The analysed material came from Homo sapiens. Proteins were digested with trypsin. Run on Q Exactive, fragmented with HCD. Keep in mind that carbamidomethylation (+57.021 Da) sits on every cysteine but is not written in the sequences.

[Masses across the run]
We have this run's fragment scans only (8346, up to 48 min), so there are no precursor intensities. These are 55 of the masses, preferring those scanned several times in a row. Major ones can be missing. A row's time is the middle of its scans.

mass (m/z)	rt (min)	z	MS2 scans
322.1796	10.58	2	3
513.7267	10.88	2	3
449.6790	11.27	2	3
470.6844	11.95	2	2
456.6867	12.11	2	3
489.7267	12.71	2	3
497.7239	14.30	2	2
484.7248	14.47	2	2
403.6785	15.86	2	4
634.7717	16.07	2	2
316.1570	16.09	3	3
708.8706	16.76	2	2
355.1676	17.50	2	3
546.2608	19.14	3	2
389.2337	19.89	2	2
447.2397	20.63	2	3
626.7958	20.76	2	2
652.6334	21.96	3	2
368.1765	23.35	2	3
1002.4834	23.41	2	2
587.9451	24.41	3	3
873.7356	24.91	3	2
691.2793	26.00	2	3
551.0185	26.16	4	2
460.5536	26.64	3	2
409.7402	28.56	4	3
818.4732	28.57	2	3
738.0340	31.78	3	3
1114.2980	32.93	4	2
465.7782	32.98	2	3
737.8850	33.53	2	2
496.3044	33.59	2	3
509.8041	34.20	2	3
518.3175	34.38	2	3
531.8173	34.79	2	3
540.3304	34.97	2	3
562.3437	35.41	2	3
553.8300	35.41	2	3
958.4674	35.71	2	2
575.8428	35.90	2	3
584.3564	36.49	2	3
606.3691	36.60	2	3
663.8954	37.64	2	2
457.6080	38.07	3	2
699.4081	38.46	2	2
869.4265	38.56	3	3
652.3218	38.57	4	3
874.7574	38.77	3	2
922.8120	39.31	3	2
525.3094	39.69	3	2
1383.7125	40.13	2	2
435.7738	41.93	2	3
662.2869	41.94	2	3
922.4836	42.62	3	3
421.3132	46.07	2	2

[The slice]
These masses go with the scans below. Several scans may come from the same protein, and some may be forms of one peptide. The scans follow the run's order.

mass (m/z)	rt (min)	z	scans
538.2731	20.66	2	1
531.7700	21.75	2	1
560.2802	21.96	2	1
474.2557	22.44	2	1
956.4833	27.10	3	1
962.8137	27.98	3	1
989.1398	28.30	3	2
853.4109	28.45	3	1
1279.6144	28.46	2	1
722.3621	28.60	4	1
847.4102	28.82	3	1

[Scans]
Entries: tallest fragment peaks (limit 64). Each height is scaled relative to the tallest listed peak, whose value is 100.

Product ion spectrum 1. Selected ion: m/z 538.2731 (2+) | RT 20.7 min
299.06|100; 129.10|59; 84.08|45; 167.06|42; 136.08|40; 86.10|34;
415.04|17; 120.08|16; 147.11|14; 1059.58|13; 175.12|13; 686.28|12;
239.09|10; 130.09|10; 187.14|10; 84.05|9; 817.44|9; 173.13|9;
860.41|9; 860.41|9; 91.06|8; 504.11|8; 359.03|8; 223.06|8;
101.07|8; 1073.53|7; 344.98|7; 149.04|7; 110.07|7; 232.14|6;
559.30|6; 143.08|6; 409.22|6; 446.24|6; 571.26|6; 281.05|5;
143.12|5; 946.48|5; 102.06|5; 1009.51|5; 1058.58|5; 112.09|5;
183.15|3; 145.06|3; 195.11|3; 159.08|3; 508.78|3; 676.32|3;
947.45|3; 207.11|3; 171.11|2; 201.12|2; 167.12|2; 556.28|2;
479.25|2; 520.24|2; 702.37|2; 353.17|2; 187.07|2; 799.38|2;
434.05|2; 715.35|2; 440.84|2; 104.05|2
Peak identities: y1 175.12, y2 232.14, y6 676.32, y8 860.41, y9 947.45, immonium K-NH3 84.08, immonium L/I 86.10, immonium R-NH3 112.09
Possible peptides: {"KSPSDTLDGR": 0.70}
From: Partner and localizer of BRCA2 (PALB2, Q86YC2), if the peptide is right

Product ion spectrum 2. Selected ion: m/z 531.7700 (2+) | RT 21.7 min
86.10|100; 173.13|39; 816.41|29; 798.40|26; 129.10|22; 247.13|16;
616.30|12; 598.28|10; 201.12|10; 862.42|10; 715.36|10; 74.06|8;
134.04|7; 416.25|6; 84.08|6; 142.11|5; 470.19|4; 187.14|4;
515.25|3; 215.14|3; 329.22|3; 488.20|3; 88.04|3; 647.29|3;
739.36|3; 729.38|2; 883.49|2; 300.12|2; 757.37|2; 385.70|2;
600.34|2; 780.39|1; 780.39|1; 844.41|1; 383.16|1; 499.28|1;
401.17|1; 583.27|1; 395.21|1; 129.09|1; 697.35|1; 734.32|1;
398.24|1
Peak identities: y1 134.04, y2 247.13, y6 647.29, y7 734.32, y8 862.42, b2 201.12, b3 329.22, b4 416.25, b6 600.34, b7 715.36, b8 816.41, y8-H2O 844.41, b4-H2O 398.24, b7-H2O 697.35, b8-H2O 798.40, a2 173.13, internal TL-CO 187.14, internal TL 215.14, internal PSD 300.12, internal PSDT 401.17, immonium T 74.06, immonium K-NH3 84.08, immonium L/I 86.10, immonium D 88.04
Possible peptides: {"SLKSPSDTLD": 0.99}
From: Partner and localizer of BRCA2 (PALB2, Q86YC2)

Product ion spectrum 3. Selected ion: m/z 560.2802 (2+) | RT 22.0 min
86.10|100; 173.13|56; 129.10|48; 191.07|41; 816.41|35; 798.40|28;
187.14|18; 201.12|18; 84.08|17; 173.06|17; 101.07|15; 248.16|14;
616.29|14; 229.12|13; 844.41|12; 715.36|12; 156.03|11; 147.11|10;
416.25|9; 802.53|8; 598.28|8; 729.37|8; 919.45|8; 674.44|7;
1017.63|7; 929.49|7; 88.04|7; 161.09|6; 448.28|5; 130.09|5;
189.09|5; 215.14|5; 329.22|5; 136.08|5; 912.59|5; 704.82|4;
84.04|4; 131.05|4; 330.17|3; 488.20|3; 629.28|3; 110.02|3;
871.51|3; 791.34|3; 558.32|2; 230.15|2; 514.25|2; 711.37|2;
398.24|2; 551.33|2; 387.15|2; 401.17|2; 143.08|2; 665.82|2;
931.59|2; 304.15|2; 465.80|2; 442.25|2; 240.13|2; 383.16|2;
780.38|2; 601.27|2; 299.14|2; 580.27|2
Compared with scan 2, the neutral mass is about 57.02 Da heavier. Shared peaks include that scan's b2, b3, b4, b7 and b8. Moved by the same mass: that scan's y1 to 191.07 (y2 here), y2 to 304.15 (y3 here), y7 to 791.34 (y8 here).
Peak identities: y2 191.07, y3 304.15, y8 791.34, b2 201.12, b3 329.22, b4 416.25, b7 715.36, b8 816.41, b9 929.49, y2-H2O 173.06, b4-H2O 398.24, b8-H2O 798.40, b10-NH3²⁺ 514.25, a2 173.13, internal TL-CO 187.14, internal TL 215.14, internal LD 229.12, internal DTL 330.17, internal SPSD 387.15, internal PSDT 401.17, internal PSDTLD 629.28, immonium K-NH3 84.08, immonium L/I 86.10, immonium D 88.04
Possible peptides: {"SLKSPSDTLDG": 0.99}
From: Partner and localizer of BRCA2 (PALB2, Q86YC2)

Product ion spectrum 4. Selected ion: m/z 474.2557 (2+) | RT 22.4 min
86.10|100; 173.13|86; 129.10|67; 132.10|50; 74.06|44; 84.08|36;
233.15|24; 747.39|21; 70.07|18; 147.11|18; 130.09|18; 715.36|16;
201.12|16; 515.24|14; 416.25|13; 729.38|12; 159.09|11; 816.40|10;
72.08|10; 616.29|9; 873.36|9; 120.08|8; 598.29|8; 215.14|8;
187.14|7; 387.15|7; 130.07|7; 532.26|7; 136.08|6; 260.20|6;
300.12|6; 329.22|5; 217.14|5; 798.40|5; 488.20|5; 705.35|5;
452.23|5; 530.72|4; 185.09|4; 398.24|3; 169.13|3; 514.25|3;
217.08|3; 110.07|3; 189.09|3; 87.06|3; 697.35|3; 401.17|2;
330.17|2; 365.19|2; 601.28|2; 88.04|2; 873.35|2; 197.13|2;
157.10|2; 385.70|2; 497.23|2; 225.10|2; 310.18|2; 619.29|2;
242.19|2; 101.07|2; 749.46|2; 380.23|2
Against scan 2, the neutral mass is about 115.03 Da lighter. Recurring here: that scan's b2, b3, b4, b7 and b8. Moved by the same mass: scan 2's y2 to 132.10 (y1 here), y6 to 532.26 (y5 here), y7 to 619.29 (y6 here), y8 to 747.39 (y7 here).
Peak identities: y1 132.10, y2 233.15, y5 532.26, y6 619.29, y7 747.39, b2 201.12, b3 329.22, b4 416.25, b7 715.36, b8 816.40, y2-H2O 215.14, y3-H2O 330.17, y5-H2O 514.25, y6-H2O 601.28, y7-H2O 729.38, y7-H2O²⁺ 365.19, b4-H2O 398.24, b7-H2O 697.35, b8-H2O 798.40, a2 173.13, internal SP-CO 157.10, internal SP 185.09, internal DT-CO 189.09, internal DT 217.08, internal LK 242.19, internal PSD 300.12, internal SPSD 387.15, internal PSDT 401.17, immonium P 70.07, immonium T 74.06, immonium K-NH3 84.08, immonium L/I 86.10, immonium D 88.04
Possible peptides: {"SLKSPSDTL": 0.99}
From: Partner and localizer of BRCA2 (PALB2, Q86YC2)

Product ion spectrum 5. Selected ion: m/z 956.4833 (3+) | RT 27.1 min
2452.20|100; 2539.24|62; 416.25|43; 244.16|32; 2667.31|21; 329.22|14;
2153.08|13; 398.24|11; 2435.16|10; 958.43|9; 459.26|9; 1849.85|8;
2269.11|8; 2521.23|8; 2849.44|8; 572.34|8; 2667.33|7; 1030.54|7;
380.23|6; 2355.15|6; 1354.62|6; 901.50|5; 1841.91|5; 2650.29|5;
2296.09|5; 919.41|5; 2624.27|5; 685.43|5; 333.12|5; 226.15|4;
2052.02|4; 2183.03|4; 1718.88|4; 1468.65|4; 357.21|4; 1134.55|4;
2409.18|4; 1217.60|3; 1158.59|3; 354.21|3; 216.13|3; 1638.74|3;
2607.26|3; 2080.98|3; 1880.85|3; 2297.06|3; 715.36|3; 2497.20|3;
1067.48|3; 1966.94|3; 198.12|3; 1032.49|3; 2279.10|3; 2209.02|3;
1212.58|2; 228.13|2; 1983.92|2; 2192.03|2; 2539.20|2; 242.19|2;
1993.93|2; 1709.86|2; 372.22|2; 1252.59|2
Against scan 3, this peptide measures about 1747.88 Da heavier. The peaks in common include that scan's b3, b4 and b7. Shifted by that mass: that scan's y3 to 2052.02 (y18 here), y8 to 2539.24 (y23 here).
Peak identities: y2 244.16, y3 372.22, y4 459.26, y5 572.34, y6 685.43, y8 901.50, y9 1030.54, y10 1158.59, y16 1841.91, y18 2052.02, y19 2153.08, y20²⁺ 1134.55, y21 2355.15, y22 2452.20, y23 2539.24, y24 2667.33, b3 329.22, b4 416.25, b7 715.36, b16 1709.86, b18 1966.94, b20 2183.03, b21 2296.09, b22 2409.18, b24 2624.27, y2-H2O 226.15, y3-H2O 354.21, y22-NH3 2435.16, y22-H2O²⁺ 1217.60, y23-H2O 2521.23, y24-NH3 2650.29, b4-H2O 398.24, b21-NH3 2279.10, b24-NH3 2607.26, internal KS-H2O 198.12, internal KS 216.13, internal NL 228.13, internal LK 242.19
Possible peptides: {"SLKSPSDTLD[Dehydrated]GRNENLQESEILSQPK": 0.75, "SLKSPSDT[Dehydrated]LDGRNENLQESEILSQPK": 0.10}
These differ only in where the modification sits.
From: Partner and localizer of BRCA2 (PALB2, Q86YC2)

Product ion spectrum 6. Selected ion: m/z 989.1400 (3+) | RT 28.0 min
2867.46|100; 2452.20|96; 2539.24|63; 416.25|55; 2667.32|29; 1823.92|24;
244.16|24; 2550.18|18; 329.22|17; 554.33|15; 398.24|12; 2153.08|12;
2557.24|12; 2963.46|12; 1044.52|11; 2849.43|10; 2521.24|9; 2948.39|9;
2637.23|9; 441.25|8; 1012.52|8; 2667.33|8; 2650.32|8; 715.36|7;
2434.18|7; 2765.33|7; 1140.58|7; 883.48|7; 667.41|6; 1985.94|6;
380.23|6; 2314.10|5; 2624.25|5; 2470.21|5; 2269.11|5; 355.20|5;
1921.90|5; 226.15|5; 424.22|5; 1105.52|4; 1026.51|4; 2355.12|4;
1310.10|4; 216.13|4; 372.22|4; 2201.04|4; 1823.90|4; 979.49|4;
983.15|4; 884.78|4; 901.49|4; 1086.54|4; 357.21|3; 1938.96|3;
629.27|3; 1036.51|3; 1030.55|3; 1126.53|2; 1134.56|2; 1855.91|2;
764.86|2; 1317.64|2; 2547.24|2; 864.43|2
Against scan 3, the neutral mass is about 1845.85 Da heavier. Shared peaks include that scan's b3, b4 and b7. Shifted by that mass: that scan's y8 to 2637.23 (y23 here).
Peak identities: y2 244.16, y3 372.22, y16 1921.90, y22 2550.18, y23 2637.23, y24 2765.33, b3 329.22, b4 416.25, b7 715.36, b10 1044.52, b16²⁺ 864.43, b17 1855.91, b19²⁺ 1036.51, b20 2201.04, b21 2314.10, y2-H2O 226.15, y3-NH3 355.20, y4-H3PO4 441.25, y5-H3PO4 554.33, y6-H3PO4 667.41, y8-H3PO4 883.48, y9-H3PO4 1012.52, y10-H3PO4 1140.58, y16-H3PO4 1823.92, y17-H3PO4 1938.96, y19-H3PO4 2153.08, y20-H3PO4²⁺ 1134.56, y21-H3PO4 2355.12, y22-H3PO4 2452.20, y23-H3PO4 2539.24, y23-H2O²⁺ 1310.10, y24-H3PO4 2667.32, b4-H2O 398.24, b10-H2O 1026.51, b24-H3PO4 2624.25, precursor-H2O³⁺ 983.15, internal KS 216.13, internal PSDTLD 629.27
Possible peptides: {"SLKSPSDTLDGRNENLQESEILS[Phospho]QPK": 0.99}
From: Partner and localizer of BRCA2 (PALB2, Q86YC2)

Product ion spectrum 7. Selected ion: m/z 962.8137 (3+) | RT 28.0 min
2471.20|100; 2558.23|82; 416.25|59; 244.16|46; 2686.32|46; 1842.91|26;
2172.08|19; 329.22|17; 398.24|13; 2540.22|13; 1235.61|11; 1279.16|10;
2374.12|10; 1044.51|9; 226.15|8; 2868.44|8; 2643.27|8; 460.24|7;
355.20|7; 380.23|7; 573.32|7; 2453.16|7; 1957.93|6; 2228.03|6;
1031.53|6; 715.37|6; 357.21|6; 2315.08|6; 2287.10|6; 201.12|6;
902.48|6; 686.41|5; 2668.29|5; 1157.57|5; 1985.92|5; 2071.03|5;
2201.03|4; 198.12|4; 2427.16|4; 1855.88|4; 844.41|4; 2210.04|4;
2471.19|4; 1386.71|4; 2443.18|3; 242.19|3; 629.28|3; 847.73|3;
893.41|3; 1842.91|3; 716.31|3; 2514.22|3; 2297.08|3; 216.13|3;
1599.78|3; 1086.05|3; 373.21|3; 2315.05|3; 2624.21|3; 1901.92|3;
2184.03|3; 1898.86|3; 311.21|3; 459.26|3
Against scan 6, the neutral mass is about 78.98 Da lighter. Shared peaks include scan 6's b3, b4, b7, b10, b20 and y2. Shifted by that mass: that scan's y16 to 1842.91, y22 to 2471.19, y23 to 2558.23, y24 to 2686.32.
Peak identities: y2 244.16, y3 373.21, y4 460.24, y5 573.32, y6 686.41, y8 902.48, y9 1031.53, y12 1386.71, y16 1842.91, y17 1957.93, y18 2071.03, y19 2172.08, y20 2287.10, y21 2374.12, y22 2471.19, y23 2558.23, y24 2686.32, b2 201.12, b3 329.22, b4 416.25, b7 715.37, b10 1044.51, b20 2201.03, b21²⁺ 1157.57, b22 2427.16, b23 2514.22, b24 2643.27, y2-H2O 226.15, y3-H2O 355.20, y22-H2O 2453.16, y23-H2O 2540.22, y24-H2O 2668.29, b3-H2O 311.21, b4-H2O 398.24, b21-NH3 2297.08, internal KS-H2O 198.12, internal KS 216.13, internal LK 242.19, internal PSDTLD 629.28
Possible peptides: {"SLKSPSDTLDGRNENLQESEILSQ[Deamidated]PK": 0.99}
From: Partner and localizer of BRCA2 (PALB2, Q86YC2)

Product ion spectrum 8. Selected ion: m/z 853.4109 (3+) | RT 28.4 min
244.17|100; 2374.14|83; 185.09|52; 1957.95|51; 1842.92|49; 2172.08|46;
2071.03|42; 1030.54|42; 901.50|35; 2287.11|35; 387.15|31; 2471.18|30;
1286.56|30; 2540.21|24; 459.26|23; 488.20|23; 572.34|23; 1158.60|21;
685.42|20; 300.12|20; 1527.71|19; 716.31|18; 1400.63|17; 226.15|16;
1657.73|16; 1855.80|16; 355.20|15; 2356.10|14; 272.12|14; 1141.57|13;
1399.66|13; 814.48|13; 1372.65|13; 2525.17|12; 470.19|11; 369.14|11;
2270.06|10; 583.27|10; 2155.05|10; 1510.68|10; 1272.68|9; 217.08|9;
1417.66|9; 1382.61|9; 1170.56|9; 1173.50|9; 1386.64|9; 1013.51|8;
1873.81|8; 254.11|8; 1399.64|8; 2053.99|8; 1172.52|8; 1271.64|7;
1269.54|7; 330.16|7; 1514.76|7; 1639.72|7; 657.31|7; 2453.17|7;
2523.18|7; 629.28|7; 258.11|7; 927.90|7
Peak identities: y2 244.17, y4 459.26, y5 572.34, y6 685.42, y7 814.48, y8 901.50, y9 1030.54, y11 1272.68, y16 1842.92, y17 1957.95, y18 2071.03, y19 2172.08, y20 2287.11, y21 2374.14, y22 2471.18, b2 185.09, b3 272.12, b4 387.15, b5 488.20, b7 716.31, b11 1172.52, b12 1286.56, b13 1399.64, b15 1657.73, b17 1873.81, y2-H2O 226.15, y3-NH3 355.20, y9-NH3 1013.51, y10-H2O 1141.57, y18-NH3 2053.99, y19-NH3 2155.05, y20-NH3 2270.06, y21-H2O 2356.10, y22-H2O 2453.17, b3-H2O 254.11, b4-H2O 369.14, b5-H2O 470.19, b6-H2O 583.27, b12-NH3 1269.54, b13-NH3 1382.61, b14-H2O 1510.68, b15-H2O 1639.72, b17-H2O 1855.80, internal DT 217.08, internal PSD 300.12, internal DTL 330.16, internal PSDTLD 629.28
Possible peptides: {"SPSDTLDGRNENLQ[Deamidated]ESEILSQPK": 0.20, "SPSDTLDGRN[Deamidated]ENLQESEILSQPK": 0.15, "SPSDTLDGRNEN[Deamidated]LQESEILSQPK": 0.15}
These differ only in where the modification sits.
From: Partner and localizer of BRCA2 (PALB2, Q86YC2), if the peptide is right

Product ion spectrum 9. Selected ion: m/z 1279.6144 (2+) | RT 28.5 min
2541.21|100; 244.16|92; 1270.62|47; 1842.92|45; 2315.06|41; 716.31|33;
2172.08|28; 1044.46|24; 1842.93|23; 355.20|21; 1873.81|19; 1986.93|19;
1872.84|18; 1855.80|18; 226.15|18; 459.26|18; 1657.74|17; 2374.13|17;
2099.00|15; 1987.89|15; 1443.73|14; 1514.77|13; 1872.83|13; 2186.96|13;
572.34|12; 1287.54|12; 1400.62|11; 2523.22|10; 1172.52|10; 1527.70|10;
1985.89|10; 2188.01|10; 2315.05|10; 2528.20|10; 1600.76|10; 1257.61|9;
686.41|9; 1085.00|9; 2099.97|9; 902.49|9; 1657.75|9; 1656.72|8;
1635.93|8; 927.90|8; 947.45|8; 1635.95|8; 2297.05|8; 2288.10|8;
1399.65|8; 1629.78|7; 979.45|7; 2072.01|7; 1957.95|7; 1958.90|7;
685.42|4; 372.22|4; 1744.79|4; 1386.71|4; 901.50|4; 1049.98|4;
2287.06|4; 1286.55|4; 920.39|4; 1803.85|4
Peak identities: y2 244.16, y3 372.22, y4 459.26, y5 572.34, y6 685.42, y8 901.50, y12 1386.71, y14 1629.78, y16 1842.92, y17 1957.95, y19 2172.08, y21 2374.13, b7 716.31, b11 1172.52, b12 1286.55, b13 1399.65, b15 1657.74, b17 1873.81, b19 2099.97, b21 2315.06, y2-H2O 226.15, y3-NH3 355.20, b17-H2O 1855.80, b20-H2O²⁺ 1085.00, b21-H2O 2297.05, a21 2287.06, precursor-H2O²⁺ 1270.62
Possible peptides: {"SPSDTLDGRNENLQ[Deamidated]ESEILSQPK": 0.25, "SPSDTLDGRNEN[Deamidated]LQESEILSQPK": 0.25, "SPSDTLDGRN[Deamidated]ENLQESEILSQPK": 0.05}
These differ only in where the modification sits.
From: Partner and localizer of BRCA2 (PALB2, Q86YC2), if the peptide is right

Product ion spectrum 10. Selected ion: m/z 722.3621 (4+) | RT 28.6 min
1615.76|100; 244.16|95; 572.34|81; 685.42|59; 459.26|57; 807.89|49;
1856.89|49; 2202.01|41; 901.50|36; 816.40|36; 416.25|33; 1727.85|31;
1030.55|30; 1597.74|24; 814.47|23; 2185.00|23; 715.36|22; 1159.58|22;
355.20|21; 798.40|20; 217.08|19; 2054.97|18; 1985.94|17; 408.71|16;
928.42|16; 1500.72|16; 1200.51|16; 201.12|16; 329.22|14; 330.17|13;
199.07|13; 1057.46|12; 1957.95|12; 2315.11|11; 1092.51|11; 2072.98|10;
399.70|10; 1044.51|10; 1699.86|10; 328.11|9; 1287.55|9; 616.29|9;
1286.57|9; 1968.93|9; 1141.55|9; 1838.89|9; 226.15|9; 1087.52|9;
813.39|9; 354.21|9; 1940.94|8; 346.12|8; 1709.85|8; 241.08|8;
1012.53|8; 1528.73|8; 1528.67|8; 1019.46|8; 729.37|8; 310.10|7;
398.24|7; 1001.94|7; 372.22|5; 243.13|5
Same neutral mass as scan 7, in a different charge state. A modification may sit on another residue here, which would move the fragments between the two sites. Recurring here: scan 7's b2, b3, b4, b7, b10, y2 and y17.
Peak identities: y2 244.16, y3 372.22, y4 459.26, y5 572.34, y6 685.42, y7 814.47, y8 901.50, y9 1030.55, y10 1159.58, y17 1957.95, b2 201.12, b3 329.22, b4 416.25, b7 715.36, b8 816.40, b8²⁺ 408.71, b10 1044.51, b14 1500.72, b15²⁺ 807.89, b16 1727.85, b17 1856.89, b18 1985.94, b19 2072.98, b20 2202.01, b21 2315.11, y2-H2O 226.15, y3-H2O 354.21, y3-NH3 355.20, y9-H2O 1012.53, y17-NH3 1940.94, b4-H2O 398.24, b8-H2O 798.40, b8-H2O²⁺ 399.70, b15-NH3 1597.74, b16-H2O 1709.85, b17-H2O 1838.89, b18-NH3 1968.93, b19-H2O 2054.97, b20-NH3 2185.00, b20-H2O²⁺ 1092.51, a16 1699.86, internal DT-H2O 199.07, internal DT 217.08, internal LQ[Deamidated] 243.13, internal Q[Deamidated]ES-H2O 328.11, internal DTL 330.17, internal Q[Deamidated]ES 346.12
Possible peptides: {"SLKSPSDTLDGRNENLQ[Deamidated]ESEILSQPK": 0.99}
From: Partner and localizer of BRCA2 (PALB2, Q86YC2)

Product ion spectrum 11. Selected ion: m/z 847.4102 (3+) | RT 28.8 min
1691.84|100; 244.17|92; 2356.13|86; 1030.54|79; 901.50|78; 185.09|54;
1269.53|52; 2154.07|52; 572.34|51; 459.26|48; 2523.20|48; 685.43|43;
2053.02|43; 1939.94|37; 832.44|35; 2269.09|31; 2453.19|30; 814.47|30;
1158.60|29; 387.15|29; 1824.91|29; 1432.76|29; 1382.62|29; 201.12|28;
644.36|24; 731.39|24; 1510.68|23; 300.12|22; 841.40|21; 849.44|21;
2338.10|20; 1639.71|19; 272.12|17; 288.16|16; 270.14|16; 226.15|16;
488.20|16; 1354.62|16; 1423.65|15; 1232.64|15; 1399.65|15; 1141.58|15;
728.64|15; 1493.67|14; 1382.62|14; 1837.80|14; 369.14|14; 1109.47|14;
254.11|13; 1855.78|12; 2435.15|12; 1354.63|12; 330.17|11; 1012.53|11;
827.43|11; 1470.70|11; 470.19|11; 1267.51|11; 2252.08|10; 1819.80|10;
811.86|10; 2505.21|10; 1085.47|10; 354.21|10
Peak identities: y2 244.17, y4 459.26, y5 572.34, y6 685.43, y7 814.47, y8 901.50, y9 1030.54, y10 1158.60, y16 1824.91, y17 1939.94, y18 2053.02, y19 2154.07, y20 2269.09, y21 2356.13, y22 2453.19, b2 185.09, b3 272.12, b4 387.15, b5 488.20, b12 1269.53, b13 1382.62, b14 1510.68, b15 1639.71, y2-H2O 226.15, y3-H2O 354.21, y9-H2O 1012.53, y10-NH3 1141.58, y20-NH3 2252.08, y21-H2O 2338.10, y22-H2O 2435.15, b3-H2O 254.11, b4-H2O 369.14, b5-H2O 470.19, b15-NH3²⁺ 811.86, b17-H2O 1837.80, a13 1354.62, precursor-H2O³⁺ 841.40, internal LS 201.12, internal PSD 300.12, internal DTL 330.17
Possible peptides: {"SPSDTLDGRN[Ammonia-loss]ENLQESEILSQPK": 0.35, "SPSDTLDGRNEN[Ammonia-loss]LQESEILSQPK": 0.35}
These differ only in where the modification sits.
From: Partner and localizer of BRCA2 (PALB2, Q86YC2), if the peptide is right

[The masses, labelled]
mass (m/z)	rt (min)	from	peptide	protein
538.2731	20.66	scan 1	KSPSDTLDGR (uncertain)	PALB2, if the peptide is right
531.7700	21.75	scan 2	SLKSPSDTLD	PALB2
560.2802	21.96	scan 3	SLKSPSDTLDG	PALB2
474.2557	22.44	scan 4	SLKSPSDTL	PALB2
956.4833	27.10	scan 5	SLKSPSDTLD[Dehydrated]GRNENLQESEILSQPK (site uncertain)	PALB2
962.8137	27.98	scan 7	SLKSPSDTLDGRNENLQESEILSQ[Deamidated]PK	PALB2
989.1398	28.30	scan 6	SLKSPSDTLDGRNENLQESEILS[Phospho]QPK	PALB2
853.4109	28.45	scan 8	SPSDTLDGRNENLQ[Deamidated]ESEILSQPK (only a guess)	PALB2, if the peptide is right
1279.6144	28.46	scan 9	SPSDTLDGRNENLQ[Deamidated]ESEILSQPK (only a guess)	PALB2, if the peptide is right
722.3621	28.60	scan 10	SLKSPSDTLDGRNENLQ[Deamidated]ESEILSQPK	PALB2
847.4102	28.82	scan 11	SPSDTLDGRN[Ammonia-loss]ENLQESEILSQPK (only a guess)	PALB2, if the peptide is right

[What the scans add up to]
- Scans 2, 3, 4, 5, 6, 7 and 10: 4 peptides of Partner and localizer of BRCA2 (PALB2, Q86YC2). These scans cover residues 354-379 of its 1186 residues. Scans 1, 8, 9 and 11 may belong here too.